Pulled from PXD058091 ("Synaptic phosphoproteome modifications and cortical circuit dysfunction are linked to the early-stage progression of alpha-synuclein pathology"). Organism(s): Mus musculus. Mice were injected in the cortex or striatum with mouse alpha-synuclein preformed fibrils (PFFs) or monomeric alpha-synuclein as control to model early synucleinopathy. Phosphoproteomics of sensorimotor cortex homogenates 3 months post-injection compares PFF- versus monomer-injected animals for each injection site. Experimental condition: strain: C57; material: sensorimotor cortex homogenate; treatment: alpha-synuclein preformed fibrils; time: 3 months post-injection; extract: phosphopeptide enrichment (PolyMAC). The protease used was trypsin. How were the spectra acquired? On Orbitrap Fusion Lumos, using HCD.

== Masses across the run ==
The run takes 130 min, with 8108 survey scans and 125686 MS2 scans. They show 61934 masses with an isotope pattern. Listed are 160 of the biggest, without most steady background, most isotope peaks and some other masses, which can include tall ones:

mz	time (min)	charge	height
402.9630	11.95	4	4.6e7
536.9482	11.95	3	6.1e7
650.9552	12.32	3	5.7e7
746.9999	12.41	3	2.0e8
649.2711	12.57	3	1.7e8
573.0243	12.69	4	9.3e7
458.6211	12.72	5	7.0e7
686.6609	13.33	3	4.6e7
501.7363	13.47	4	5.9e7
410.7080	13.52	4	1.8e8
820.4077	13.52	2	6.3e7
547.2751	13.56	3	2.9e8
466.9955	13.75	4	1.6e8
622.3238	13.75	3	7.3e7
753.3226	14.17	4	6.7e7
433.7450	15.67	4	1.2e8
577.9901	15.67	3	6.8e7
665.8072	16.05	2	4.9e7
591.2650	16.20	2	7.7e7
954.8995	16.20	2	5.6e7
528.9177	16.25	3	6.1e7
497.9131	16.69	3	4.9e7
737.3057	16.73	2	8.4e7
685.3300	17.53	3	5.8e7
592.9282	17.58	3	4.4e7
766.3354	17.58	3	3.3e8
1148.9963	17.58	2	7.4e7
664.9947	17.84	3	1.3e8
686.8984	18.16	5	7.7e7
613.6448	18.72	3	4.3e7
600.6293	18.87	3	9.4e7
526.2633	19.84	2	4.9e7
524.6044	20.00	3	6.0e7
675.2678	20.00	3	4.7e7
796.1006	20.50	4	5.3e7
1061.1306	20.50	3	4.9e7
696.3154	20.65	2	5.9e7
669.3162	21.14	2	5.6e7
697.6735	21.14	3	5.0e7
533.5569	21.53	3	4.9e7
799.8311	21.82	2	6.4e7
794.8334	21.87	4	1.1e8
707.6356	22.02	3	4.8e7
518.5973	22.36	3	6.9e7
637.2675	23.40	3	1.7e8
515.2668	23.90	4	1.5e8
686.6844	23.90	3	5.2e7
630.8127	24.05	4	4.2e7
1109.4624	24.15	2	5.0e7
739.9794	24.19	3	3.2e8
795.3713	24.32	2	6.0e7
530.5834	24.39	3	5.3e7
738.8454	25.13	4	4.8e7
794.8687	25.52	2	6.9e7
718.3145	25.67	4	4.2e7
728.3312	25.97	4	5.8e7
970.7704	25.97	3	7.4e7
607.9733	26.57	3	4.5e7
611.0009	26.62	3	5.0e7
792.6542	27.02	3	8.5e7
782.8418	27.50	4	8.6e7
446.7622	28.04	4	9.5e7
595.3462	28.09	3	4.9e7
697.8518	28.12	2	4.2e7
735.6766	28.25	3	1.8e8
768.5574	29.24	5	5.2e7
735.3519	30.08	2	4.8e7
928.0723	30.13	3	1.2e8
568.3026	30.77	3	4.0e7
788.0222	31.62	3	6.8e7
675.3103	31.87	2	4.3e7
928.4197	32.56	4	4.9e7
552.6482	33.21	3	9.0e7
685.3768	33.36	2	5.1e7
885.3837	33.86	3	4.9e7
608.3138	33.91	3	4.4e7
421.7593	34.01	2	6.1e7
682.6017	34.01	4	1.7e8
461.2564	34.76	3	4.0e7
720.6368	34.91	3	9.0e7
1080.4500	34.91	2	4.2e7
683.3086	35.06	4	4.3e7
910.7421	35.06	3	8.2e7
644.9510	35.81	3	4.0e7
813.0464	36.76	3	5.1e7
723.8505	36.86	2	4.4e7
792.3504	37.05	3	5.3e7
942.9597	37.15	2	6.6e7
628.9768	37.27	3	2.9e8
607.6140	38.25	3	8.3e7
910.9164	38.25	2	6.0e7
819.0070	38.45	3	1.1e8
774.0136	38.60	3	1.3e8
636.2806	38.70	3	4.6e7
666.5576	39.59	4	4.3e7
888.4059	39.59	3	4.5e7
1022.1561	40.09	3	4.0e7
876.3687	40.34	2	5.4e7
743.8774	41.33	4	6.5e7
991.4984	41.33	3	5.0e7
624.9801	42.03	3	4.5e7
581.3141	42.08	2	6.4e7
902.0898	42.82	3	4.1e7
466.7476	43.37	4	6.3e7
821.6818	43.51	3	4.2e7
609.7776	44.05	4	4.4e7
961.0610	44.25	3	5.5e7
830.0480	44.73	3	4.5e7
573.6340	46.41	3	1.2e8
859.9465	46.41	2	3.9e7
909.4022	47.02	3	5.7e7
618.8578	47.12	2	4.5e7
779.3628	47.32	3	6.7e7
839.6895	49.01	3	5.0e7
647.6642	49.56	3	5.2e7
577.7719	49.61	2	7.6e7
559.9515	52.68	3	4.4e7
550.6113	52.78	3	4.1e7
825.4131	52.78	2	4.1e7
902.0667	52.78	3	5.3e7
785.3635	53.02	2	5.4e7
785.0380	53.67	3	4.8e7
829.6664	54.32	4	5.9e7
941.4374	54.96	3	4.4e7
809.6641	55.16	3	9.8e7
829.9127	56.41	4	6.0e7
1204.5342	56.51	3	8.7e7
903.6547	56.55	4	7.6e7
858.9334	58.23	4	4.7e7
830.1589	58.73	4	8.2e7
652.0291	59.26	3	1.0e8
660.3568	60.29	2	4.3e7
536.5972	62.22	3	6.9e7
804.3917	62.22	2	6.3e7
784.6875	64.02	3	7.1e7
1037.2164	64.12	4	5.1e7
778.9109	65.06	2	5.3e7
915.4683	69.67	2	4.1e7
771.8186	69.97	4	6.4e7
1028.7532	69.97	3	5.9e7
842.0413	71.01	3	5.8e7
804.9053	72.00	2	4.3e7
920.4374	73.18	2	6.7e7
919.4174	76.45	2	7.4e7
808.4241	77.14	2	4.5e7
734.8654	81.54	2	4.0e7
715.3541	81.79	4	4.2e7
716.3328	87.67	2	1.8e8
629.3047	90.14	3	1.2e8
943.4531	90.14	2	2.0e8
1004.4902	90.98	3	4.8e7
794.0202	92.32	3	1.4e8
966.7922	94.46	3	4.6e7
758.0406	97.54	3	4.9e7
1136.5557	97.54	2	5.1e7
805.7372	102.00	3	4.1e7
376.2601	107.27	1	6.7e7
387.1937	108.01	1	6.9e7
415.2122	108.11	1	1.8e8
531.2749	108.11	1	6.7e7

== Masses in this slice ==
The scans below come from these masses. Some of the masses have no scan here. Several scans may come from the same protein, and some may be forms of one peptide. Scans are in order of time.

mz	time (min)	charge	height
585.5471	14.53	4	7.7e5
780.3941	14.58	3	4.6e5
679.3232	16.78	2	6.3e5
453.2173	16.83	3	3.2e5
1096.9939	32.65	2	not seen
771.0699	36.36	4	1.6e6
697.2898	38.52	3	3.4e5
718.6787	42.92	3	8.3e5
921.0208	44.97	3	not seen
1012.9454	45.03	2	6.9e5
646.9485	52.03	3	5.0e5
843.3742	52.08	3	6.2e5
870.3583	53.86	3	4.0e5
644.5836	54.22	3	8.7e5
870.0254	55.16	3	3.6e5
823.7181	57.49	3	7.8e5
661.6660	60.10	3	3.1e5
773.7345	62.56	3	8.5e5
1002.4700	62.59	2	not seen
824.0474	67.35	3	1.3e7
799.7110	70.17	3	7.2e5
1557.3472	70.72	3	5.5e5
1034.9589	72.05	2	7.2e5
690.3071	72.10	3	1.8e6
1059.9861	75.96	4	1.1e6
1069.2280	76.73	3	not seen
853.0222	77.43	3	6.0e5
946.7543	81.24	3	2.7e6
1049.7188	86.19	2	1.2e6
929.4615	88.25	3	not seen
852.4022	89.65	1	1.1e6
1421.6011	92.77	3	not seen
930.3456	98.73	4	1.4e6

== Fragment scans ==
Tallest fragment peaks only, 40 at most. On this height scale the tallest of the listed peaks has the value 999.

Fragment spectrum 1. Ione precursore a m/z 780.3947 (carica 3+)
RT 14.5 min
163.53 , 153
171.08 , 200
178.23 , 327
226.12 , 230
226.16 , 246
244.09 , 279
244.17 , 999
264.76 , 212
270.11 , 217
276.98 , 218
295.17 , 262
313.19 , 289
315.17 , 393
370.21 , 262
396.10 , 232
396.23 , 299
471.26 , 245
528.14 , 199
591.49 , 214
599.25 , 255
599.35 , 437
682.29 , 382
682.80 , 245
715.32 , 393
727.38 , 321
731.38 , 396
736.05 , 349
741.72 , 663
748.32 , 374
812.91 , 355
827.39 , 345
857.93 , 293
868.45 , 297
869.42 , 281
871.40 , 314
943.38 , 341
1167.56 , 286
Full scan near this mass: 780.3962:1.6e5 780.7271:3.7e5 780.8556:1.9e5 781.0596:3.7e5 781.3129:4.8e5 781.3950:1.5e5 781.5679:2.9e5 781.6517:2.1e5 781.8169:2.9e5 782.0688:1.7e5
What each peak is:
- 244.17: y2
- 315.17: b3
- 471.26: b5
- 599.35: b6
- 226.16: y2-H2O
- 313.19: y3-H3PO4
- 244.09: internal ADG
Best hit: KADGVKPQTNSTKNSSAITS(ph)PK
Reliability: 0.85
Next best: something unlisted [0.15]
Source protein: Calcium/calmodulin-dependent protein kinase type II subunit beta (Camk2b, P28652)

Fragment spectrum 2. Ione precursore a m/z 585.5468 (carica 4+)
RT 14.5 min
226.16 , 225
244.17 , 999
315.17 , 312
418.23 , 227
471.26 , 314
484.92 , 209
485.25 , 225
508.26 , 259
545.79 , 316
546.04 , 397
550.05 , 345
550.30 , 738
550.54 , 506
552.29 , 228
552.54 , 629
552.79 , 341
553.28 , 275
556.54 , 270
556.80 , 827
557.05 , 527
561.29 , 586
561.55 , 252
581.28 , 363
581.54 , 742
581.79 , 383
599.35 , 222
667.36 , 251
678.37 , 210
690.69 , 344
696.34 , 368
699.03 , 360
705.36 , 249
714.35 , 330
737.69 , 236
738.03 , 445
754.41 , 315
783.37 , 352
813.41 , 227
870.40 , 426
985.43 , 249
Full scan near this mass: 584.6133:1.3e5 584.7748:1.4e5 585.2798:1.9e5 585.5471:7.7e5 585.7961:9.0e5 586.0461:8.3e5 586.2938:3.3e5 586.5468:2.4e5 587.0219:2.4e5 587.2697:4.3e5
Same neutral mass as scan 1, in a different charge state and at about the same time. Recurring here: scan 1's b3, b5, b6 and y2.
What each peak is:
- 244.17: y2
- 696.34: y6
- 783.37: y7
- 870.40: y8
- 737.69: y21(3+)
- 315.17: b3
- 471.26: b5
- 599.35: b6
- 678.37: b13(2+)
- 226.16: y2-H2O
- 813.41: b16-H2O(2+)
- 581.28: prec-NH3(4+)
- 581.54: prec-NH3(4+) M+1
- 581.79: prec-NH3(4+) M+2
- 738.03: y21(3+) M+1
Best hit: KADGVKPQTNSTKNSSAITS(ph)PK
Reliability: 0.75
Next best: KADGVKPQTNSTKNSSAIT(ph)SPK [0.15]
The doubt is over which residue is modified.
Source protein: Calcium/calmodulin-dependent protein kinase type II subunit beta (Camk2b, P28652)

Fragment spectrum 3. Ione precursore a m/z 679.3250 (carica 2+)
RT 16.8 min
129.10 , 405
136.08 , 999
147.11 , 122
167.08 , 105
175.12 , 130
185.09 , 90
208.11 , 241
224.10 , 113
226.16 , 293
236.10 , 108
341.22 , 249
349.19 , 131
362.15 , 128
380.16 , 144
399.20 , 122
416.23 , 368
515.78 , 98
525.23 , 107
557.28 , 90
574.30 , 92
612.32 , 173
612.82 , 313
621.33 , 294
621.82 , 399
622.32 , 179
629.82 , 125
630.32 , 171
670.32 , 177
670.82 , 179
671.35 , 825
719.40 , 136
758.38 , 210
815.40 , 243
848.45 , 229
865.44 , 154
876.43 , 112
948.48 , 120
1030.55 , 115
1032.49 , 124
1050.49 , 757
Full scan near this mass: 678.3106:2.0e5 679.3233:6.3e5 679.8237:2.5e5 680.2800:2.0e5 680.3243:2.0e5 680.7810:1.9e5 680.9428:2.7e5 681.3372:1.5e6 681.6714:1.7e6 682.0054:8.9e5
What each peak is:
- 147.11: y1
- 719.40: y6
- 848.45: y7
- 129.10: y1-H2O
- 1030.55: y9-H3PO4
- 515.78: y9-H3PO4(2+)
- 557.28: b10-H3PO4(2+)
- 630.32: prec-H3PO4(2+)
- 670.32: prec-H2O(2+)
- 670.82: prec-NH3(2+)
Best hit: QTS(ph)IETDRVTK
Reliability: 0.85
Next best: something unlisted [0.15]
Source protein: Rab5 GDP/GTP exchange factor (Rabgef1, Q9JM13)

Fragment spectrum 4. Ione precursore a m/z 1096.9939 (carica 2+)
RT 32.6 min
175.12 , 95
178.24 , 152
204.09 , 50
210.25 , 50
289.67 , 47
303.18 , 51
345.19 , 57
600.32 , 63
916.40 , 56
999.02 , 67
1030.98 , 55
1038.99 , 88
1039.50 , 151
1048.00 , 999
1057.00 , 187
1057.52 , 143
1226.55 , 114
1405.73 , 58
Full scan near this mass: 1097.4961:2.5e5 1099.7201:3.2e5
What each peak is:
- 175.12: y1
- 303.18: y2
- 1226.55: y10
- 345.19: b3
- 916.40: y15-NH3(2+)
- 1048.00: prec-H3PO4(2+)
Best hit: STRS(ph)VENLPEC(cam)GITHEQR
Reliability: 0.35
Next best: S(ph)TRSVENLPEC(cam)GITHEQR [0.15]; ST(ph)RSVENLPEC(cam)GITHEQR [0.05]; something unlisted [0.45]
The doubt is over which residue is modified.
Source protein: Phosphatidylinositol 4-kinase beta (Pi4kb, Q8BKC8), if the peptide is right

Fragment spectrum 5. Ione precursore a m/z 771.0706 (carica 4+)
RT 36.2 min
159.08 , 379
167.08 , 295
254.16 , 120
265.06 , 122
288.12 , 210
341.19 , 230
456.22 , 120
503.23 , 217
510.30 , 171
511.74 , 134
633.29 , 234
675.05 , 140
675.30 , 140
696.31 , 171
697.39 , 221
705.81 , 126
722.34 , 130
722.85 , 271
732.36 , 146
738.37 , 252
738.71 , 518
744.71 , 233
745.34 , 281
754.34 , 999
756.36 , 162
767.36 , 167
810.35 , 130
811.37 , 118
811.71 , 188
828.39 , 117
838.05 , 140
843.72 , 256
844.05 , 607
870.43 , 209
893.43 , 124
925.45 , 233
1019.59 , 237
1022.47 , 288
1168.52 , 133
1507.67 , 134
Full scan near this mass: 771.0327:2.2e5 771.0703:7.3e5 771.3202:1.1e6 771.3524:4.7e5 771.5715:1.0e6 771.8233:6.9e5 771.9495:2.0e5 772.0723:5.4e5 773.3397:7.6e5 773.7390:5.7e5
What each peak is:
- 341.19: y3
- 456.22: y4
- 1168.52: y20(2+)
- 844.05: y22(3+)
- 159.08: b2
- 288.12: b3
- 705.81: y13-H3PO4(2+)
- 1507.67: y14-H3PO4
- 754.34: y14-H3PO4(2+)
Best hit: TGEPS(ph)PPHDVLHEPPDTVS(ph)DDDKDHGK
Reliability: 0.60
Next best: TGEPS(ph)PPHDVLHEPPDT(ph)VSDDDKDHGK [0.30]
The doubt is over which residue is modified.
Source protein: RalA-binding protein 1 (Ralbp1, Q62172)

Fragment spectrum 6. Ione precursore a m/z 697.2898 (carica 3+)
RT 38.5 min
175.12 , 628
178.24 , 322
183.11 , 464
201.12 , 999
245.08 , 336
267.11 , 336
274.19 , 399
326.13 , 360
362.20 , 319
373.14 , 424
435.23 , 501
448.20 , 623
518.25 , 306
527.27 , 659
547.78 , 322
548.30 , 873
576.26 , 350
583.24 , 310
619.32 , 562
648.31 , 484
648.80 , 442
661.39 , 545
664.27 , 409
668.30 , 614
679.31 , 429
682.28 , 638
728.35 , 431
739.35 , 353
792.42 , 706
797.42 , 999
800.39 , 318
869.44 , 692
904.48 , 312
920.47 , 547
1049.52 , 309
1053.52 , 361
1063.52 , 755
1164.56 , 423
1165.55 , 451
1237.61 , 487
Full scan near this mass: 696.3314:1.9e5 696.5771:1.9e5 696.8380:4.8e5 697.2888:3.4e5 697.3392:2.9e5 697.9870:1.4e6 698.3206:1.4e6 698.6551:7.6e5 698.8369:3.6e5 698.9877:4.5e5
What each peak is:
- 175.12: y1
- 274.19: y2
- 518.25: y4
- 448.20: y7(2+)
- 797.42: y7-H3PO4
- 682.28: b7-H2O
Best hit: GHSETSTLS(ph)SQPS(ph)IDEVR
Reliability: 0.20
Next best: GHSETST(ph)LSSQPS(ph)IDEVR [0.10]; GHSETS(ph)TLSSQPS(ph)IDEVR [0.10]; GHSETSTLSS(ph)QPS(ph)IDEVR [0.05]; something unlisted [0.55]
The doubt is over which residue is modified.
Source protein: RIKEN cDNA D430041D05 gene (D430041D05Rik, A0A2R8VKG2), if the peptide is right
Probably co-isolated: EVDEQMLSVQSK, charge 2, m/z 696.84; its peaks: y3 362.20, y5 548.30, y6 661.39, y7 792.42, y10 1164.56

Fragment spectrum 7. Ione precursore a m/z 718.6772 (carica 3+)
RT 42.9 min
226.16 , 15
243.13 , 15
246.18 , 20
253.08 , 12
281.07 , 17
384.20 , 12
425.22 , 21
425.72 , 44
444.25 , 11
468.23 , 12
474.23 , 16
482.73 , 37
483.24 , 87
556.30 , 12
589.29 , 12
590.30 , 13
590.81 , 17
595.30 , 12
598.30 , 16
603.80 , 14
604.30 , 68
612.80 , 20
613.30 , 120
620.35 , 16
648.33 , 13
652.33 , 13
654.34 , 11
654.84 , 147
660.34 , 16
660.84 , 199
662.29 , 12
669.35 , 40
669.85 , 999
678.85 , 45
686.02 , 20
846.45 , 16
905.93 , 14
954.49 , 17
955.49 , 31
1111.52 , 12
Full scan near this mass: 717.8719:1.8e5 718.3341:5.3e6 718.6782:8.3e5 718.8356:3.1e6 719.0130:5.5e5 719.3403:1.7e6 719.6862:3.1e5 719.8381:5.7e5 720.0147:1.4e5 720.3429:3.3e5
What each peak is:
- 246.18: y2
- 1111.52: y9
- 620.35: b6-H3PO4
- 846.45: b8-H3PO4
- 905.93: b16-H3PO4(2+)
- 686.02: prec-H3PO4(3+)
Best hit: S(ph)PSRPLPEVTDEYKNDVK
Reliability: 0.45
Next best: SPS(ph)RPLPEVTDEYKNDVK [0.10]; something unlisted [0.45]
The doubt is over which residue is modified.
Source protein: Lupus La protein homolog (Ssb, P32067), if the peptide is right

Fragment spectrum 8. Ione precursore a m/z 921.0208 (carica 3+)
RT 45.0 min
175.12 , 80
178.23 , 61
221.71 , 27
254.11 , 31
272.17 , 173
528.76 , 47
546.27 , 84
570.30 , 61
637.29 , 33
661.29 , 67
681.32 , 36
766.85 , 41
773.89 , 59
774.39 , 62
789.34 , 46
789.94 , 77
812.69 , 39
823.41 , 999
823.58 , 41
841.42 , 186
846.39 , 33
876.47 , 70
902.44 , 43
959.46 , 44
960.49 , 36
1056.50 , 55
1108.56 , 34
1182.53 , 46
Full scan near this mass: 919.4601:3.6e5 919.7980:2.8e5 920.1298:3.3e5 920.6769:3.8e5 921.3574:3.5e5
What each peak is: none
Best hit: not identified

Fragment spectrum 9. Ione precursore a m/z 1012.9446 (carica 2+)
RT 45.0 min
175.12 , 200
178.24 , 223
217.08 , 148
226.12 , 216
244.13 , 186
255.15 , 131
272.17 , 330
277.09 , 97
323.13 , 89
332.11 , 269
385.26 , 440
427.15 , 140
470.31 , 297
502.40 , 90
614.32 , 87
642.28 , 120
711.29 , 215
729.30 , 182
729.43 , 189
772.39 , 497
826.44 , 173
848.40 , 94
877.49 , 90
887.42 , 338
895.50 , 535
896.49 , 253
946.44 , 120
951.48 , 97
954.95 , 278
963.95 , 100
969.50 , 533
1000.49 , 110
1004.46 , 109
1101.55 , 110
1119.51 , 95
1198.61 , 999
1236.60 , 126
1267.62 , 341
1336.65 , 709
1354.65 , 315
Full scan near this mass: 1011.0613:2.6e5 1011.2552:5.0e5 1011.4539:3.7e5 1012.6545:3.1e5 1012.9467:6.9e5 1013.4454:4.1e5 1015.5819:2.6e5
What each peak is:
- 175.12: y1
- 272.17: y2
- 385.26: y3
- 614.32: y5
- 772.39: y7
- 887.42: y8
- 1000.49: y9
- 1101.55: y10
- 1198.61: y11
- 848.40: y15(2+)
- 255.15: y2-NH3
- 1267.62: y12-H3PO4
- 1354.65: y13-H3PO4
- 427.15: b4-H2O
- 642.28: b6-H2O
- 729.30: b7-H3PO4
- 963.95: prec-H3PO4(2+)
- 217.08: internal TD
- 244.13: internal DK
- 332.11: internal TDD
Best hit: (ac)-ATDDKSS(ph)PTLDSANDLPR
Reliability: 0.80
Next best: (ac)-ATDDKS(ph)SPTLDSANDLPR [0.15]
The doubt is over which residue is modified.
Source protein: 1-phosphatidylinositol 3-phosphate 5-kinase (Pikfyve, Q9Z1T6)

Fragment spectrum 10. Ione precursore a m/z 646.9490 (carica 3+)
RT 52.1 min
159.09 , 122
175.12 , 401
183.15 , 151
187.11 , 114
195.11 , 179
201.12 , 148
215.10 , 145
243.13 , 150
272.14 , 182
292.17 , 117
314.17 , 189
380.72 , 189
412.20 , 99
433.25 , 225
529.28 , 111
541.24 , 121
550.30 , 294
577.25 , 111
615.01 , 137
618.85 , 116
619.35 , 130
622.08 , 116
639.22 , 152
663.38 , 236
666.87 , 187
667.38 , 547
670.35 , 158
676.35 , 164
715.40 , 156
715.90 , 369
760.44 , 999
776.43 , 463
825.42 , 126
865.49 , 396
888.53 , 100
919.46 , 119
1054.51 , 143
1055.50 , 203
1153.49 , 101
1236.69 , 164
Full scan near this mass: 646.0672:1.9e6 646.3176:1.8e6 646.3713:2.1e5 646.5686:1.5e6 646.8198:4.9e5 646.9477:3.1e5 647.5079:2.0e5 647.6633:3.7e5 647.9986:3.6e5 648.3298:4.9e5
What each peak is:
- 529.28: y5
- 676.35: y6
- 919.46: y8
- 215.10: b2
- 187.11: a2
- 159.09: immonium W
Best hit: VDIDQC(cam)SSDGWFSGTHK
Reliability: 0.90
Source protein: Metabotropic glycine receptor (Gpr158, Q8C419)

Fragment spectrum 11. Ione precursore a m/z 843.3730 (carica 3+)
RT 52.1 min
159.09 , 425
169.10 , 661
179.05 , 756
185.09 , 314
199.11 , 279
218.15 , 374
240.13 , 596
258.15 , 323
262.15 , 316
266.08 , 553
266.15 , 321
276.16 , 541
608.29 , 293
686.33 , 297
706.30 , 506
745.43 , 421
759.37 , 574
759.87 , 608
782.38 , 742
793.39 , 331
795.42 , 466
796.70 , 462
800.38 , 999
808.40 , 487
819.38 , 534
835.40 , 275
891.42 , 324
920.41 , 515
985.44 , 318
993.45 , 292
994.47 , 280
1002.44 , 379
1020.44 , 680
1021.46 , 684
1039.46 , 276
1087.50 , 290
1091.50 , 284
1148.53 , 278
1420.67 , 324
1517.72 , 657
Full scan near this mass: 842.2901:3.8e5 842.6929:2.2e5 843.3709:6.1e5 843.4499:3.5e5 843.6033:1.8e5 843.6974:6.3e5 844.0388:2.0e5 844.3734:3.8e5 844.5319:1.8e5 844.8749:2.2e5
What each peak is:
- 218.15: y2
- 706.30: y6
- 819.38: y7
- 920.41: y8
- 1021.46: y9
- 258.15: b3
- 240.13: b3-H2O
Best hit: GSLPPAALESSDS(ph)TNTTIEDEDAK
Reliability: 0.30
Next best: GSLPPAALES(ph)SDSTNTTIEDEDAK [0.30]; GSLPPAALESS(ph)DSTNTTIEDEDAK [0.15]; GSLPPAALESSDST(ph)NTTIEDEDAK [0.10]; something unlisted [0.15]
The doubt is over which residue is modified.
Source protein: a variant or close relative of Calcium/calmodulin-dependent protein kinase type II subunit beta (Camk2b, P28652)

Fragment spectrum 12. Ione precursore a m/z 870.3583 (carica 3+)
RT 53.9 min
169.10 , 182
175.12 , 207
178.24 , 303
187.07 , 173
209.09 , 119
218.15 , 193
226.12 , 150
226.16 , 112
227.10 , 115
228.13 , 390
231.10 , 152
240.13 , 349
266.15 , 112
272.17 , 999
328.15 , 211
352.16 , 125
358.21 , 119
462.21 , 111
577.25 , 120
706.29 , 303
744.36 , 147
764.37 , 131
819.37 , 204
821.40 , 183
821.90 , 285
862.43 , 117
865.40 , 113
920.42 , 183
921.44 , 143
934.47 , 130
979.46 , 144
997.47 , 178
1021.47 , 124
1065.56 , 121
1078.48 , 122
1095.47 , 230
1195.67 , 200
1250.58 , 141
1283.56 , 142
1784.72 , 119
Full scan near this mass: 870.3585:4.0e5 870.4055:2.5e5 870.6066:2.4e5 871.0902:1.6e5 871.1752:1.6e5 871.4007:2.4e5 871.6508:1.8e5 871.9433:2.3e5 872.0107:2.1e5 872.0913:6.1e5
What each peak is:
- 218.15: y2
- 462.21: y4
- 577.25: y5
- 706.29: y6
- 819.37: y7
- 920.42: y8
- 1021.47: y9
- 240.13: b3-H3PO4
- 266.15: internal PPA
Best hit: GS(ph)LPPAALESSDS(ph)TNTTIEDEDAK isolated at M+1
Reliability: 0.15
Next best: GSLPPAALES(ph)SDS(ph)TNTTIEDEDAK isolated at M+1 [0.10]; GSLPPAALESS(ph)DS(ph)TNTTIEDEDAK isolated at M+1 [0.10]; GS(ph)LPPAALES(ph)SDSTNTTIEDEDAK isolated at M+1 [0.10]; something unlisted [0.55]
The doubt is over which residue is modified.
Source protein: a variant or close relative of Calcium/calmodulin-dependent protein kinase type II subunit beta (Camk2b, P28652), if the peptide is right

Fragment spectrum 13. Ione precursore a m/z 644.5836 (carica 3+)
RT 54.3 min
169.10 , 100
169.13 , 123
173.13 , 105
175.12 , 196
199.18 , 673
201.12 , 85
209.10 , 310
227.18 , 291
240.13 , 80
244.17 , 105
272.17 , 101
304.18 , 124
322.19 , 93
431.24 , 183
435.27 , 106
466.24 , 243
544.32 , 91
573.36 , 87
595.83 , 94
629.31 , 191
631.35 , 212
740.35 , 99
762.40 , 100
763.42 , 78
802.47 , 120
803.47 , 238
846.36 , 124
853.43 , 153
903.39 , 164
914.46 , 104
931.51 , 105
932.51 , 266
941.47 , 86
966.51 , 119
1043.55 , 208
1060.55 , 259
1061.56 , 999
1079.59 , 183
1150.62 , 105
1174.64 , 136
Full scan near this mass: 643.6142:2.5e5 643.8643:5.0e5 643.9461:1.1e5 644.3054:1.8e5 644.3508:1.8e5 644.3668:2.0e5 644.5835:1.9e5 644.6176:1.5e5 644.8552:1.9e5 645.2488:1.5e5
What each peak is:
- 175.12: y1
- 466.24: y4
- 629.31: y5
- 846.36: y7
- 903.39: y8
Best hit: S(ph)C(cam)SLDLGDTGGC(cam)YGYAR
Reliability: 0.60
Next best: SC(cam)S(ph)LDLGDTGGC(cam)YGYAR [0.20]; SC(cam)SLDLGDT(ph)GGC(cam)YGYAR [0.10]
The doubt is over which residue is modified.
Source protein: Leucine-rich repeat and fibronectin type-III domain-containing protein 4 (Lrfn4, Q80XU8)

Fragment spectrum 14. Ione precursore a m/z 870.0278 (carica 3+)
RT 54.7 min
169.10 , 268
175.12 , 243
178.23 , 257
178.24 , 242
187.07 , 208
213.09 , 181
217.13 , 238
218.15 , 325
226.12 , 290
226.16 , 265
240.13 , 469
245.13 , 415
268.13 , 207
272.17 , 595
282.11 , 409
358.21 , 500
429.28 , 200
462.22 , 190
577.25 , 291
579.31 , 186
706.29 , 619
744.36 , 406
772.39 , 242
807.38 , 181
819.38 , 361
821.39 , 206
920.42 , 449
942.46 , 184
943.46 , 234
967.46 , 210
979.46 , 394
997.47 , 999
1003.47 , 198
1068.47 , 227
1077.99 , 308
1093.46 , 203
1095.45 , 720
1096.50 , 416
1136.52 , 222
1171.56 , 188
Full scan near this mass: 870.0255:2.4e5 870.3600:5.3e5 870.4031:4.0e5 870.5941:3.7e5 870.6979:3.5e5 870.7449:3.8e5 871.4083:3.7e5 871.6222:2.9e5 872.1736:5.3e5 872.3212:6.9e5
What each peak is:
- 218.15: y2
- 462.22: y4
- 577.25: y5
- 706.29: y6
- 819.38: y7
- 920.42: y8
- 1003.47: y9-H3PO4
- 240.13: b3-H2O
- 579.31: internal PPAALE
Best hit: GSLPPAALESSDS(ph)TNT(ph)TIEDEDAK
Reliability: 0.10
Next best: GSLPPAALESS(ph)DS(ph)TNTTIEDEDAK [0.10]; GSLPPAALESSDS(ph)T(ph)NTTIEDEDAK [0.10]; GSLPPAALESS(ph)DST(ph)NTTIEDEDAK [0.10]; something unlisted [0.60]
The doubt is over which residue is modified.
Source protein: a variant or close relative of Calcium/calmodulin-dependent protein kinase type II subunit beta (Camk2b, P28652), if the peptide is right

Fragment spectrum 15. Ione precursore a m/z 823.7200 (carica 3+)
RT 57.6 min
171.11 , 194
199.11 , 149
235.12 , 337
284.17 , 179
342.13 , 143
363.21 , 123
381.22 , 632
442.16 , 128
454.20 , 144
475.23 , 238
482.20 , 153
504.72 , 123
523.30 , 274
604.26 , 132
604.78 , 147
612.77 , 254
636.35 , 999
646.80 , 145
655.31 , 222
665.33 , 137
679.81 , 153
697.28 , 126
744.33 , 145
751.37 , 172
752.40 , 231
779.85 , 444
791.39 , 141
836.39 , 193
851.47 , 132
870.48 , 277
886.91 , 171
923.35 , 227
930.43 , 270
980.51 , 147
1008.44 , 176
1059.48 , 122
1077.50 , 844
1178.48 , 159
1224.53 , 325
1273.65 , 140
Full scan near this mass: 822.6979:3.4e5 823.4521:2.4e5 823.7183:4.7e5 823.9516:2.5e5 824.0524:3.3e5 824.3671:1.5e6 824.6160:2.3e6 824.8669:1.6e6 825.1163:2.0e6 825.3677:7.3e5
What each peak is:
- 171.11: b2
- 475.23: b9-H2O(2+)
Best hit: VAGIEPDRENSSSHDNLKTDER
Reliability: 0.40
Next best: something unlisted [0.60]
Source protein: Zinc finger homeobox protein 4 (Zfhx4, Q9JJN2), if the peptide is right

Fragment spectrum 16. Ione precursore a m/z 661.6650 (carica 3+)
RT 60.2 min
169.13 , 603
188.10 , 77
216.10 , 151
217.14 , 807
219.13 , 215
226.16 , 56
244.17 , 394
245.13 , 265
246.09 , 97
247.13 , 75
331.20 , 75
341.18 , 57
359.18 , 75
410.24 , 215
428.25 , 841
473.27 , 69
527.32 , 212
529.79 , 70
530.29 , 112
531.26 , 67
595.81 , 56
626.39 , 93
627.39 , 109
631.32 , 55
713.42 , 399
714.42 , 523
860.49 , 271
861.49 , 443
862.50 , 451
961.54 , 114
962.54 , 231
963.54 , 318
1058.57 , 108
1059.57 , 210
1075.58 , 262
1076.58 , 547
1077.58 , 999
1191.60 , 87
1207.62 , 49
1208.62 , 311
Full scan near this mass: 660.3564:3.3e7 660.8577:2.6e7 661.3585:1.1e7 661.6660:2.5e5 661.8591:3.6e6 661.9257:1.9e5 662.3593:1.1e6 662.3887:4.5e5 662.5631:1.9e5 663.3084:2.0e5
What each peak is:
- 1059.57: y8
- 530.29: y8(2+)
- 595.81: y9(2+)
- 631.32: y10(2+)
Best hit: DGKYAWAMFLDRPQQR isolated at M+1
Reliability: 0.60
Next best: something unlisted [0.40]
Source protein: Dipeptidyl peptidase 9 (Dpp9, Q8BVG4), if the peptide is right

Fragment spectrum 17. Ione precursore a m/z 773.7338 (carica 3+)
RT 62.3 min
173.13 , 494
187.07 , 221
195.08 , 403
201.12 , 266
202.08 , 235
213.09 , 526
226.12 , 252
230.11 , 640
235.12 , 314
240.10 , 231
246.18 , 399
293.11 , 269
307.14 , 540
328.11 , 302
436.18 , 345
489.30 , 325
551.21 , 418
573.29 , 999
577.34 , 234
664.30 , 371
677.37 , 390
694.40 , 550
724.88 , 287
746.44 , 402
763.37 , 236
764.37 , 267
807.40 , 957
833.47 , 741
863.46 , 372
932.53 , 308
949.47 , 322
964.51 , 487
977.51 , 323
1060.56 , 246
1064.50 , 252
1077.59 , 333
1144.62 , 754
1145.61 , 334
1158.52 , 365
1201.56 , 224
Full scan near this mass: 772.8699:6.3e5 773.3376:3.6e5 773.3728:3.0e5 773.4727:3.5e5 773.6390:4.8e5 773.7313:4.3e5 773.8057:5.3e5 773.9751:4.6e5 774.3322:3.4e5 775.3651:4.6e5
What each peak is:
- 489.30: y4
- 746.44: y7
- 833.47: y8
- 1144.62: y11
- 240.10: b2-NH3
- 694.40: b6-H3PO4
- 1077.59: b10-H3PO4
- 1158.52: b10-NH3
Best hit: QQRVS(ph)LPTANPDVSSGITQIK
Reliability: 0.85
Next best: QQRVSLPT(ph)ANPDVSSGITQIK [0.05]
The doubt is over which residue is modified.
Source protein: Metabotropic glycine receptor (Gpr158, Q8C419)

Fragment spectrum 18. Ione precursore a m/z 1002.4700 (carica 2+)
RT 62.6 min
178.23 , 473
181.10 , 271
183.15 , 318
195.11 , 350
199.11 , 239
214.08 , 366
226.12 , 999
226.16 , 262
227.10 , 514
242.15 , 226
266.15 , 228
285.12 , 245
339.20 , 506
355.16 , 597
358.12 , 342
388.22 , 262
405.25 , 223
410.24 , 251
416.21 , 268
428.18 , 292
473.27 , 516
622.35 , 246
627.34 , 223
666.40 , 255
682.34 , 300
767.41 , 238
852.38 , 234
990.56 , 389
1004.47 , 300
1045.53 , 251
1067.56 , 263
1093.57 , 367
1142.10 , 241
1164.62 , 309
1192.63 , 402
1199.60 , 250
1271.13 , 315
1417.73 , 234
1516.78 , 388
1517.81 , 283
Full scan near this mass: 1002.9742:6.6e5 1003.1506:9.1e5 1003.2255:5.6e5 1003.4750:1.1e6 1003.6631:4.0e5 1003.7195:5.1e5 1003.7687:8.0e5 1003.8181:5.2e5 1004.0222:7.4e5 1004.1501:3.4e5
What each peak is: none
Best hit: NPPSGFVRAS(ph)PRTLS(ph)TR isolated at M+1
Reliability: 0.20
Next best: NPPS(ph)GFVRAS(ph)PRTLSTR isolated at M+1 [0.10]; NPPSGFVRAS(ph)PRT(ph)LSTR isolated at M+1 [0.10]; NPPSGFVRAS(ph)PRTLST(ph)R isolated at M+1 [0.05]; something unlisted [0.55]
The doubt is over which residue is modified.
Source protein: Rho-associated protein kinase 1 (Rock1, P70335), if the peptide is right

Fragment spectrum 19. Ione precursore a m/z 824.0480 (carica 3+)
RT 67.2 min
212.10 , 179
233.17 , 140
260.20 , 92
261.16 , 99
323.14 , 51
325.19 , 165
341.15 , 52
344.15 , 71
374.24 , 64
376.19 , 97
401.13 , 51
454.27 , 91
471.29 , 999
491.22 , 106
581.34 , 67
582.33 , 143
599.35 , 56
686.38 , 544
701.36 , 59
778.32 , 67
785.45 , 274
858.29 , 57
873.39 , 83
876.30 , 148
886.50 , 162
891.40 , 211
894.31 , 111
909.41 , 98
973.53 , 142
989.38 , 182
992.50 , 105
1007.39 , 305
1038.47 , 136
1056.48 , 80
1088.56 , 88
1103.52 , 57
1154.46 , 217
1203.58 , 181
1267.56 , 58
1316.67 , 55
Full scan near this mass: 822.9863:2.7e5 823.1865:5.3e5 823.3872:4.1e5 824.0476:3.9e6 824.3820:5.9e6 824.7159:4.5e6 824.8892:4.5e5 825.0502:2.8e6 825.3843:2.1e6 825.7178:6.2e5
What each peak is:
- 260.20: y2
- 374.24: y3
- 471.29: y4
- 599.35: y5
- 686.38: y6
- 785.45: y7
- 886.50: y8
- 973.53: y9
- 1088.56: y10
- 1203.58: y11
- 1316.67: y12
- 894.31: b7
- 1007.39: b8
- 1154.46: b9
- 454.27: y4-NH3
- 582.33: y5-NH3
- 876.30: b7-H2O
- 909.41: b8-H3PO4
- 989.38: b8-H2O
- 1056.48: b9-H3PO4
- 212.10: internal PN
- 233.17: internal IF-CO
- 261.16: internal IF
- 325.19: internal PNL
- 344.15: internal LDD
- 376.19: internal FLD
- 491.22: internal FLDD
Best hit: KYSS(ph)C(cam)STIFLDDSTVSQPNLK
Reliability: 0.45
Next best: KYS(ph)SC(cam)STIFLDDSTVSQPNLK [0.40]; KYSSC(cam)S(ph)TIFLDDSTVSQPNLK [0.10]
The doubt is over which residue is modified.
Source protein: Cyclin-Y (Ccny, Q8BGU5)

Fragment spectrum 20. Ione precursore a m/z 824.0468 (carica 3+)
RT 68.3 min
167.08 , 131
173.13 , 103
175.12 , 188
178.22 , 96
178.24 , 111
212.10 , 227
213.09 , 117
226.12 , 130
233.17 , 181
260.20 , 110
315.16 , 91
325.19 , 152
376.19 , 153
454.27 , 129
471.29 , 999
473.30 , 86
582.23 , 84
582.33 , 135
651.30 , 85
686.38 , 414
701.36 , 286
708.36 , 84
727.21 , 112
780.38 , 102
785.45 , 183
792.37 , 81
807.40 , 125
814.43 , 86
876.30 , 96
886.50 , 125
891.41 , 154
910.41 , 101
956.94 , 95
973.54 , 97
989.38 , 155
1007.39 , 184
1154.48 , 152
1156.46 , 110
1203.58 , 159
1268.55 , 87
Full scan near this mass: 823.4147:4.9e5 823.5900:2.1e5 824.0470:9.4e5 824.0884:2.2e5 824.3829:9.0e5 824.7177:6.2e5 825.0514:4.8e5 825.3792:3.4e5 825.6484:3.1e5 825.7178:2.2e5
What each peak is:
- 260.20: y2
- 471.29: y4
- 686.38: y6
- 785.45: y7
- 886.50: y8
- 973.54: y9
- 1203.58: y11
- 1007.39: b8
- 454.27: y4-NH3
- 876.30: b7-H2O
- 989.38: b8-H2O
- 212.10: internal PN
- 226.12: internal QP
- 315.16: internal VSQ
- 325.19: internal PNL
- 376.19: internal FLD
Best hit: KY(ph)SSC(cam)STIFLDDSTVSQPNLK
Reliability: 0.60
Next best: KYSS(ph)C(cam)STIFLDDSTVSQPNLK [0.10]; KYS(ph)SC(cam)STIFLDDSTVSQPNLK [0.10]; KYSSC(cam)S(ph)TIFLDDSTVSQPNLK [0.05]
The doubt is over which residue is modified.
Source protein: Cyclin-Y (Ccny, Q8BGU5)

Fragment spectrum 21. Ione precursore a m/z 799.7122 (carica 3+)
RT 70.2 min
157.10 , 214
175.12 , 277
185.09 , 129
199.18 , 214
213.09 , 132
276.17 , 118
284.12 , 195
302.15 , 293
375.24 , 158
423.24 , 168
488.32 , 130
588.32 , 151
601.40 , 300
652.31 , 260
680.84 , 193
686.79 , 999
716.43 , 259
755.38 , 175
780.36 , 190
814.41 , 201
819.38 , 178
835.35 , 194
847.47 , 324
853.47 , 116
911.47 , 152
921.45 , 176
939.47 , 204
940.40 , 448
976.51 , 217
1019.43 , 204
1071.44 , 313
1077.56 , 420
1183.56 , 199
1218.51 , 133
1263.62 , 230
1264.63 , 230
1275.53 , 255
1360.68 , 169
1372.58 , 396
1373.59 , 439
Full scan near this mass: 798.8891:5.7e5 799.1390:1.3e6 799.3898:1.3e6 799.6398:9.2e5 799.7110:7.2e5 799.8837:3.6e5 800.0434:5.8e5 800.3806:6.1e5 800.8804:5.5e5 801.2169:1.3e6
What each peak is:
- 175.12: y1
- 276.17: y2
- 375.24: y3
- 488.32: y4
- 601.40: y5
- 716.43: y6
- 847.47: y7
- 976.51: y8
- 1077.56: y9
- 1263.62: y11
- 1360.68: y12
- 680.84: y12(2+)
- 755.38: b7-H3PO4
- 835.35: b7-H2O
- 939.47: b9-H3PO4
- 1019.43: b9-H2O
- 284.12: internal PGE
- 1264.63: y11 M+1
Best hit: SRQSLNS(ph)PSPGETEMDLLVTR
Reliability: 0.35
Next best: SRQS(ph)LNSPSPGETEMDLLVTR [0.35]; S(ph)RQSLNSPSPGETEMDLLVTR [0.25]
The doubt is over which residue is modified.
Source protein: RIKEN cDNA D430041D05 gene (D430041D05Rik, A0A2R8VKG2)
Probably co-isolated: IIPGFMC(cam)QGGDFTR, charge 2, m/z 799.88; its peaks: y3 423.24, y6 652.31, y7 780.36, b7 819.38, y9 1071.44, y10 1218.51, y11 1275.53, y12 1372.58

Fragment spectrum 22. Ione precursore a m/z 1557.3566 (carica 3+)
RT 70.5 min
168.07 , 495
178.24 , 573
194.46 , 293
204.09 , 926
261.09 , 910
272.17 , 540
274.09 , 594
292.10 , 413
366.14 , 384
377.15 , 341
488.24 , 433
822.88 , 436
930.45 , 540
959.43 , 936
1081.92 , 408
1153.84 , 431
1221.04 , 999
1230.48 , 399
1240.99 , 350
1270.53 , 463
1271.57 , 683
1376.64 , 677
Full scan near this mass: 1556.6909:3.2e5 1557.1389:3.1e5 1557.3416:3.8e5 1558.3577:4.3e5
What each peak is: none
Best hit: not identified

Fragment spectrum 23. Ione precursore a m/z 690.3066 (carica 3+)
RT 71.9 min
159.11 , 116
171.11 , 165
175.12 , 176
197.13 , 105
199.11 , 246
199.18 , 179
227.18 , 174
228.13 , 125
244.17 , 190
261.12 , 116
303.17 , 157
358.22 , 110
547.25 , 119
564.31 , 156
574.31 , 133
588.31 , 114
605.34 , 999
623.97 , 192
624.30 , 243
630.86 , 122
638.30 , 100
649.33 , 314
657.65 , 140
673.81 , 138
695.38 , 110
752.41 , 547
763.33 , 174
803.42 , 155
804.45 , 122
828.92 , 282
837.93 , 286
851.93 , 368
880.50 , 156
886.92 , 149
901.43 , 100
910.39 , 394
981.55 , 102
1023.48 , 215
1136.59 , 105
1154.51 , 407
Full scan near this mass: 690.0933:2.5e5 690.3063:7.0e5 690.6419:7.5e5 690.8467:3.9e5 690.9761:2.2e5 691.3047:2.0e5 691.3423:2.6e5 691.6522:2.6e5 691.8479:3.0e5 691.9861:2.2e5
What each peak is:
- 175.12: y1
- 605.34: y5
- 303.17: y5(2+)
- 752.41: y6
- 880.50: y7
- 981.55: y8
- 199.11: b2
- 588.31: y5-NH3
- 574.31: y10-H3PO4(2+)
- 630.86: y11-H3PO4(2+)
- 695.38: y12-H3PO4(2+)
- 803.42: y14-H3PO4(2+)
- 886.92: y15-H3PO4(2+)
- 171.11: a2
- 657.65: prec-H3PO4(3+)
Best hit: TPS(ph)SEEIS(ph)PTKFPGLYR
Reliability: 0.85
Next best: TPSS(ph)EEIS(ph)PTKFPGLYR [0.10]
The doubt is over which residue is modified.
Source protein: RalA-binding protein 1 (Ralbp1, Q62172)

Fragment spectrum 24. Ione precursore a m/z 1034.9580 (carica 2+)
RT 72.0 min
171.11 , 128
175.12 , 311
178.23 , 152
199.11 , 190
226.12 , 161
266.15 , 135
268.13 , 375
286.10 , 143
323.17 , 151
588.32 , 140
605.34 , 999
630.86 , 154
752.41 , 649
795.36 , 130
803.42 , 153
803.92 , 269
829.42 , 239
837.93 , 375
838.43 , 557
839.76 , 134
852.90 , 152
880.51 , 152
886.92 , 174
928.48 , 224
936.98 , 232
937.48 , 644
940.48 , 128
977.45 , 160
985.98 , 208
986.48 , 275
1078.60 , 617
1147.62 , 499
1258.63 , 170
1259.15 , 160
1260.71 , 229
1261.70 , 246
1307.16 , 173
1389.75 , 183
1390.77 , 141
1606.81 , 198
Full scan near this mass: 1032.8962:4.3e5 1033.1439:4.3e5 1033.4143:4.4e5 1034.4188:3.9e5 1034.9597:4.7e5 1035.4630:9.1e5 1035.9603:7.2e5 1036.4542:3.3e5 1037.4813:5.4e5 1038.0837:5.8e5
The same neutral mass as scan 23, in a different charge state and at about the same time. Shared peaks include scan 23's b2, y1, y5, y6 and y7.
What each peak is:
- 175.12: y1
- 605.34: y5
- 752.41: y6
- 880.51: y7
- 1078.60: y9
- 199.11: b2
- 588.32: y5-NH3
- 1147.62: y10-H3PO4
- 1260.71: y11-H3PO4
- 630.86: y11-H3PO4(2+)
- 1389.75: y12-H3PO4
- 803.42: y14-H3PO4(2+)
- 886.92: y15-H3PO4(2+)
- 268.13: b3-H3PO4
- 171.11: a2
Best hit: TPS(ph)SEEIS(ph)PTKFPGLYR
Reliability: 0.95
Source protein: RalA-binding protein 1 (Ralbp1, Q62172)

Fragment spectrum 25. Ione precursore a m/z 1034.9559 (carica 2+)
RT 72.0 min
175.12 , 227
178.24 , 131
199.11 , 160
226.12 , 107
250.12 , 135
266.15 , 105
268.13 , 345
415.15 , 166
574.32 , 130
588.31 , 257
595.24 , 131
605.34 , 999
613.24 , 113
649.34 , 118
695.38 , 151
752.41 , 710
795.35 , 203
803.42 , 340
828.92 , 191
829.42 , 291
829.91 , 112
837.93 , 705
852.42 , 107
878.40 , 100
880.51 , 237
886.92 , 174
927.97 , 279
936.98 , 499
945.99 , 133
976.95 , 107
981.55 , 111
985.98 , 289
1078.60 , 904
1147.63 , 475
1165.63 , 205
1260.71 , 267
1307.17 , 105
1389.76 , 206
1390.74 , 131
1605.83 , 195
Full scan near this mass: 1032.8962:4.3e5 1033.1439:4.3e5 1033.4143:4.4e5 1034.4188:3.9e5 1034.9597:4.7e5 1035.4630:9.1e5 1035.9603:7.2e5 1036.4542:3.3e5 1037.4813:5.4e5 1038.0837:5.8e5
The same neutral mass as scan 23, at another charge and at about the same time. Recurring here: that scan's b2, y1, y5, y6, y7 and y8.
What each peak is:
- 175.12: y1
- 605.34: y5
- 752.41: y6
- 880.51: y7
- 981.55: y8
- 1078.60: y9
- 199.11: b2
- 588.31: y5-NH3
- 1147.63: y10-H3PO4
- 574.32: y10-H3PO4(2+)
- 1260.71: y11-H3PO4
- 1389.76: y12-H3PO4
- 695.38: y12-H3PO4(2+)
- 1605.83: y14-H3PO4
- 803.42: y14-H3PO4(2+)
- 886.92: y15-H3PO4(2+)
- 268.13: b3-H3PO4
- 613.24: b6-H3PO4
- 985.98: prec-H3PO4(2+)
Best hit: TPS(ph)SEEIS(ph)PTKFPGLYR
Reliability: 0.98
Source protein: RalA-binding protein 1 (Ralbp1, Q62172)

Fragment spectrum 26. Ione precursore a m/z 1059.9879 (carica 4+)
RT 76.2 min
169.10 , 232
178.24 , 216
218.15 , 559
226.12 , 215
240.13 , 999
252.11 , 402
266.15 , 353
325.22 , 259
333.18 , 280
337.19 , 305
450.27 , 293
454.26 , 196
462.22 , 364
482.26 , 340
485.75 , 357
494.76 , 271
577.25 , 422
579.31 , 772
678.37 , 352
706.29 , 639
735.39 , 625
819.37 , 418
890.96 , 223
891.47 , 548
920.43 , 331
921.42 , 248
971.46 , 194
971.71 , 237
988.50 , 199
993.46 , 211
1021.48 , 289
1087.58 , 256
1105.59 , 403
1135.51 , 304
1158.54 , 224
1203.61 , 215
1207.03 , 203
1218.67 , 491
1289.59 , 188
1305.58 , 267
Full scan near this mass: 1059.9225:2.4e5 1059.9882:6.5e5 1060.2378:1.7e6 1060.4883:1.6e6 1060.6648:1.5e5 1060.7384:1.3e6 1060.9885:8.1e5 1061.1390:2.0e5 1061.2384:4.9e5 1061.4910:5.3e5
What each peak is:
- 218.15: y2
- 333.18: y3
- 462.22: y4
- 577.25: y5
- 706.29: y6
- 819.37: y7
- 920.43: y8
- 1021.48: y9
- 1135.51: y10
- 1305.58: y12-H3PO4
- 1207.03: y22-H2O(2+)
- 240.13: b3-H3PO4
- 337.19: b4-H3PO4
- 266.15: internal PPA
- 450.27: internal PPAAL
- 482.26: internal PAALE
- 579.31: internal PPAALE
Best hit: GS(ph)LPPAALEPQTTVIHNPVDGIKESSDS(ph)TNTTIEDEDAK
Reliability: 0.20
Next best: GS(ph)LPPAALEPQTTVIHNPVDGIKES(ph)SDSTNTTIEDEDAK [0.10]; GS(ph)LPPAALEPQTTVIHNPVDGIKESSDST(ph)NTTIEDEDAK [0.10]; GS(ph)LPPAALEPQTTVIHNPVDGIKESS(ph)DSTNTTIEDEDAK [0.10]; something unlisted [0.50]
The doubt is over which residue is modified.
Source protein: Calcium/calmodulin-dependent protein kinase type II subunit beta (Camk2b, P28652), if the peptide is right

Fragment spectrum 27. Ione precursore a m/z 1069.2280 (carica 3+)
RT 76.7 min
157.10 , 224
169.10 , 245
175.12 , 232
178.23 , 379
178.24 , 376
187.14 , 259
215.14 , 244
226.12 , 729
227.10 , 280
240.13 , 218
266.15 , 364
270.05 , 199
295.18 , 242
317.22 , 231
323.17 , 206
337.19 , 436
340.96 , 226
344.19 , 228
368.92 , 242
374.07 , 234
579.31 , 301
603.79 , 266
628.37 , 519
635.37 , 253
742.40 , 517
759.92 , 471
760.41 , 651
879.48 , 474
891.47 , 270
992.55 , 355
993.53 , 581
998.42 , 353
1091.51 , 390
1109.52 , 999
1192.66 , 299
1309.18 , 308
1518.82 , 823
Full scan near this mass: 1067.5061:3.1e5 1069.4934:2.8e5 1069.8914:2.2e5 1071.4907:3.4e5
What each peak is:
- 317.22: y3
- 628.37: y6
- 742.40: y7
- 879.48: y8
- 992.55: y9
- 1192.66: y11
- 1518.82: y14
- 759.92: y14(2+)
- 1109.52: b11
- 603.79: b12(2+)
- 1091.51: b11-H2O
- 240.13: internal PAA
- 266.15: internal PPA
- 337.19: internal PPAA
- 579.31: internal PPAALE
- 760.41: y14(2+) M+1
Best hit: SSAITS(ph)PKGSLPPAALEPQTTVIHNPVDGIK
Reliability: 0.40
Next best: SSAIT(ph)SPKGSLPPAALEPQTTVIHNPVDGIK [0.20]; SS(ph)AITSPKGSLPPAALEPQTTVIHNPVDGIK [0.15]; S(ph)SAITSPKGSLPPAALEPQTTVIHNPVDGIK [0.10]
The doubt is over which residue is modified.
Source protein: Calcium/calmodulin-dependent protein kinase type II subunit beta (Camk2b, P28652)

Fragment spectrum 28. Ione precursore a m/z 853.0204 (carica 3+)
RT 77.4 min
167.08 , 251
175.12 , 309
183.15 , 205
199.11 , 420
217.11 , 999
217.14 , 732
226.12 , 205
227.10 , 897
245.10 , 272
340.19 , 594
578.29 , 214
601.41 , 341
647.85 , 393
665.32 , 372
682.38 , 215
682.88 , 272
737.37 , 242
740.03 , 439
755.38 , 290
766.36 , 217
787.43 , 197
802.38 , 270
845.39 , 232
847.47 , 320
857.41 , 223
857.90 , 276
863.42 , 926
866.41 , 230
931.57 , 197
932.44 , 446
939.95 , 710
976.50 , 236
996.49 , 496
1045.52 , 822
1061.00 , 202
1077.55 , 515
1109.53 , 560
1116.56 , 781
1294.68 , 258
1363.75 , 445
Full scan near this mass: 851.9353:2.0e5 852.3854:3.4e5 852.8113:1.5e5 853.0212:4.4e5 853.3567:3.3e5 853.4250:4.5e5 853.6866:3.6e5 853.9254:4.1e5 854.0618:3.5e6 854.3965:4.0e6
What each peak is:
- 175.12: y1
- 601.41: y5
- 847.47: y7
- 976.50: y8
- 1077.55: y9
Best hit: SRQS(ph)LNS(ph)PS(ph)PGETEMDLLVTR
Reliability: 0.30
Next best: S(ph)RQSLNS(ph)PS(ph)PGETEMDLLVTR [0.25]; SRQSLNS(ph)PS(ph)PGET(ph)EMDLLVTR [0.15]; S(ph)RQS(ph)LNS(ph)PSPGETEMDLLVTR [0.05]; something unlisted [0.25]
The doubt is over which residue is modified.
Source protein: RIKEN cDNA D430041D05 gene (D430041D05Rik, A0A2R8VKG2), if the peptide is right

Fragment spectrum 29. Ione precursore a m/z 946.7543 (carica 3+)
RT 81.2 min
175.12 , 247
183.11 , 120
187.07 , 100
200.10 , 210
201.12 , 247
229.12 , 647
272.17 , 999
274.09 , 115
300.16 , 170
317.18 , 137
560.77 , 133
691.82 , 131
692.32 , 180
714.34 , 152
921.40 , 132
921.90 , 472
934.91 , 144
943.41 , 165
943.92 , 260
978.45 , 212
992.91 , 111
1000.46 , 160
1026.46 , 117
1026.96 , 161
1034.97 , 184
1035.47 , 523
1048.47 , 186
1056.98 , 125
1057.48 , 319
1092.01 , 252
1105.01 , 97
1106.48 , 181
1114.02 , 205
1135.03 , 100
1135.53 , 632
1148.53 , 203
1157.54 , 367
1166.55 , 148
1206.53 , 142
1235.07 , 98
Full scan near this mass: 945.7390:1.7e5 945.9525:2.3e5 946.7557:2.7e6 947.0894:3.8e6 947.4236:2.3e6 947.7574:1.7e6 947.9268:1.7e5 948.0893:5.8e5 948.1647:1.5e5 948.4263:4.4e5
What each peak is:
- 175.12: y1
- 272.17: y2
- 229.12: b2
- 300.16: b3
- 1057.48: b18(2+)
- 943.41: y16-H3PO4(2+)
- 1056.98: y18-H3PO4(2+)
- 1048.47: b18-H2O(2+)
- 201.12: a2
Best hit: LDAQSLNLSQEDFDRYMSGQTS(ph)PR
Reliability: 0.75
Next best: LDAQSLNLSQEDFDRYMS(ph)GQTSPR [0.05]; LDAQSLNLSQEDFDRYMSGQT(ph)SPR [0.05]; something unlisted [0.15]
The doubt is over which residue is modified.
Source protein: Rab5 GDP/GTP exchange factor (Rabgef1, Q9JM13)

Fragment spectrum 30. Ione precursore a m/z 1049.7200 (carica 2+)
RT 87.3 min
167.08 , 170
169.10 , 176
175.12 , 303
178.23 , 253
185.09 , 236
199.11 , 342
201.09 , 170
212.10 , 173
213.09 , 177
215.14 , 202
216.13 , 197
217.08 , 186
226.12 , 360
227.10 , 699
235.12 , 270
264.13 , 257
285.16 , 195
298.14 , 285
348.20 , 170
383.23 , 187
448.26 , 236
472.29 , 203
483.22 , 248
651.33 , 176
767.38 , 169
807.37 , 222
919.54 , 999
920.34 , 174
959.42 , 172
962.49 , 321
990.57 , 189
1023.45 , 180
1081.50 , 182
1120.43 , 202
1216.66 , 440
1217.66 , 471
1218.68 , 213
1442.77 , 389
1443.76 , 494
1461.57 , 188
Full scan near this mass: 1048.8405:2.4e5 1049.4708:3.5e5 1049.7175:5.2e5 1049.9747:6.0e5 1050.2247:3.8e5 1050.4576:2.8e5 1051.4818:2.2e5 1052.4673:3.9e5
What each peak is: none
Best hit: none found

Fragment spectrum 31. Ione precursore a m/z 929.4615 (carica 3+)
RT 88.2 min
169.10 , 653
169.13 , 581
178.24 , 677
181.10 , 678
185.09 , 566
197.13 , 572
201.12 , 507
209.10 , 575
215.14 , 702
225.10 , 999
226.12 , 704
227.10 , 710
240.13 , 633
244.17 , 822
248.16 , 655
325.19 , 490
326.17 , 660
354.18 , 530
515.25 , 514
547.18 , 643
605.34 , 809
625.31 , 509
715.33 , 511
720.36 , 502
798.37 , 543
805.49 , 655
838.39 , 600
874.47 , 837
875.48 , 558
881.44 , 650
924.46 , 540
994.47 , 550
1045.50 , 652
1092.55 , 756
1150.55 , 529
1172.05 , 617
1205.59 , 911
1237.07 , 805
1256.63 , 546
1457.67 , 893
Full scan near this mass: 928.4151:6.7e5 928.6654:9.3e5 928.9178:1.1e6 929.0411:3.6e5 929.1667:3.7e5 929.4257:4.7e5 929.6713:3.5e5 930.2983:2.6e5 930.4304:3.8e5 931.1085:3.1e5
What each peak is: none
Best hit: no reliable match

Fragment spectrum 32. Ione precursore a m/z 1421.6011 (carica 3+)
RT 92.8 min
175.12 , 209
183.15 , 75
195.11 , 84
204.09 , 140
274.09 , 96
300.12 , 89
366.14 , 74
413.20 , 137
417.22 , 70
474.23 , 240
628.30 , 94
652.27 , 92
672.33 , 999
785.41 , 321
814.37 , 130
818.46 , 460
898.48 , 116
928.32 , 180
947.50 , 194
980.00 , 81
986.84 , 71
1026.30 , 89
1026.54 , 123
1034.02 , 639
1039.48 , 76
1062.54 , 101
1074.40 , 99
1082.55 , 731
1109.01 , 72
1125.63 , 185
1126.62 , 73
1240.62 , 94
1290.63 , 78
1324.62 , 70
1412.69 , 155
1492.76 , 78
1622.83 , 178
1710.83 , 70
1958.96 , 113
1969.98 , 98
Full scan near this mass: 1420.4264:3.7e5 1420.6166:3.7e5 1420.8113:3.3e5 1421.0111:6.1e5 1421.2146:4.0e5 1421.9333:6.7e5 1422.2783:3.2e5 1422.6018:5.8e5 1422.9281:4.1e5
What each peak is:
- 175.12: y1
- 474.23: y4
- 672.33: y6
- 785.41: y7
- 898.48: y8
- 1026.54: y9
- 1125.63: y10
- 1412.69: y13
- 1622.83: y15
- 1969.98: y18
- 1034.02: y19(2+)
- 1082.55: y20(2+)
- 1290.63: y24(2+)
- 1074.40: b8
- 195.11: internal PP
- 300.12: internal PSD
- 652.27: internal PYNNY
Best hit: DC(cam)FPYNNYPDS(ph)DDDTEAPPPYSPIGDDVQLLPTPSDR
Reliability: 0.65
Next best: DC(cam)FPYNNYPDSDDDT(ph)EAPPPYSPIGDDVQLLPTPSDR [0.20]; something unlisted [0.15]
The doubt is over which residue is modified.
Source protein: Rho GTPase-activating protein 5 (Arhgap5, P97393)

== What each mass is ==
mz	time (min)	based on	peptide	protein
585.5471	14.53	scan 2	KADGVKPQTNSTKNSSAITS(ph)PK (site uncertain)	Camk2b
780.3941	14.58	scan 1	KADGVKPQTNSTKNSSAITS(ph)PK	Camk2b
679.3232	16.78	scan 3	QTS(ph)IETDRVTK	Rabgef1
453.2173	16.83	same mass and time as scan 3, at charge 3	QTS(ph)IETDRVTK	Rabgef1
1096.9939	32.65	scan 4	STRS(ph)VENLPEC(cam)GITHEQR (only a guess)	Pi4kb, if the peptide is right
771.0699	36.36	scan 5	TGEPS(ph)PPHDVLHEPPDTVS(ph)DDDKDHGK (site uncertain)	Ralbp1
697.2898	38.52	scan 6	GHSETSTLS(ph)SQPS(ph)IDEVR (only a guess)	RIKEN cDNA D430041D05 gene (A0A2R8VKG2), if the peptide is right
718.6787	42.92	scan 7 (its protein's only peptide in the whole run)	S(ph)PSRPLPEVTDEYKNDVK (only a guess)	Ssb, if the peptide is right (rests on one peptide)
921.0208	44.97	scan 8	not assigned	-
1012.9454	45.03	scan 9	(ac)-ATDDKSS(ph)PTLDSANDLPR (site uncertain)	Pikfyve
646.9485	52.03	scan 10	VDIDQC(cam)SSDGWFSGTHK	Gpr158
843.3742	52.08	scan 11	GSLPPAALESSDS(ph)TNTTIEDEDAK (site uncertain)	a variant or close relative of Camk2b
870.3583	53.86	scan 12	GS(ph)LPPAALESSDS(ph)TNTTIEDEDAK isolated at M+1 (only a guess)	a variant or close relative of Camk2b, if the peptide is right
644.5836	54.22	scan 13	S(ph)C(cam)SLDLGDTGGC(cam)YGYAR (site uncertain)	Lrfn4
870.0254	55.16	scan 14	GSLPPAALESSDS(ph)TNT(ph)TIEDEDAK (only a guess)	a variant or close relative of Camk2b, if the peptide is right
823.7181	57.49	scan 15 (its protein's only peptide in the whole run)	VAGIEPDRENSSSHDNLKTDER (only a guess)	Zfhx4, if the peptide is right (rests on one peptide)
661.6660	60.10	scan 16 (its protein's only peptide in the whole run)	DGKYAWAMFLDRPQQR isolated at M+1 (uncertain)	Dpp9, if the peptide is right (rests on one peptide)
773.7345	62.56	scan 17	QQRVS(ph)LPTANPDVSSGITQIK (site uncertain)	Gpr158
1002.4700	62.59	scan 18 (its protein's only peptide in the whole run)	NPPSGFVRAS(ph)PRTLS(ph)TR isolated at M+1 (only a guess)	Rock1, if the peptide is right (rests on one peptide)
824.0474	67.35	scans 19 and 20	KY(ph)SSC(cam)STIFLDDSTVSQPNLK (site uncertain)	Ccny
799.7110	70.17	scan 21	SRQSLNS(ph)PSPGETEMDLLVTR (site uncertain)	RIKEN cDNA D430041D05 gene (A0A2R8VKG2)
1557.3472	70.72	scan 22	not assigned	-
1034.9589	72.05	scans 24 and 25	TPS(ph)SEEIS(ph)PTKFPGLYR	Ralbp1
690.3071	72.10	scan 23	TPS(ph)SEEIS(ph)PTKFPGLYR (site uncertain)	Ralbp1
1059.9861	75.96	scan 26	GS(ph)LPPAALEPQTTVIHNPVDGIKESSDS(ph)TNTTIEDEDAK (only a guess)	Camk2b, if the peptide is right
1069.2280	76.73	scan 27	SSAITS(ph)PKGSLPPAALEPQTTVIHNPVDGIK (site uncertain)	Camk2b
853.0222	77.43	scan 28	SRQS(ph)LNS(ph)PS(ph)PGETEMDLLVTR (only a guess)	RIKEN cDNA D430041D05 gene (A0A2R8VKG2), if the peptide is right
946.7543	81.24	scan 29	LDAQSLNLSQEDFDRYMSGQTS(ph)PR (site uncertain)	Rabgef1
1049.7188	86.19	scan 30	not assigned	-
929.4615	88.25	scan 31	not assigned	-
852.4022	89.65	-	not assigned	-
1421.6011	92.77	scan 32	DC(cam)FPYNNYPDS(ph)DDDTEAPPPYSPIGDDVQLLPTPSDR (site uncertain)	Arhgap5
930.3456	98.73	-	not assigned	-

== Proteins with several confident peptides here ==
- Scans 1, 2, 11 and 27: 3 peptides of Calcium/calmodulin-dependent protein kinase type II subunit beta (Camk2b, P28652) or of its close relatives. Scans 12, 14 and 26 may belong here too.
- Scans 3 and 29: 2 peptides of Rab5 GDP/GTP exchange factor (Rabgef1, Q9JM13). These scans cover residues 130-140 and 369-392 of its 491 residues.
- Scans 5, 23, 24 and 25: 2 peptides of RalA-binding protein 1 (Ralbp1, Q62172). These scans cover residues 27-70 of its 648 residues.
- Scans 10 and 17: 2 peptides of Metabotropic glycine receptor (Gpr158, Q8C419). These scans cover residues 313-329 and 972-992 of its 1200 residues.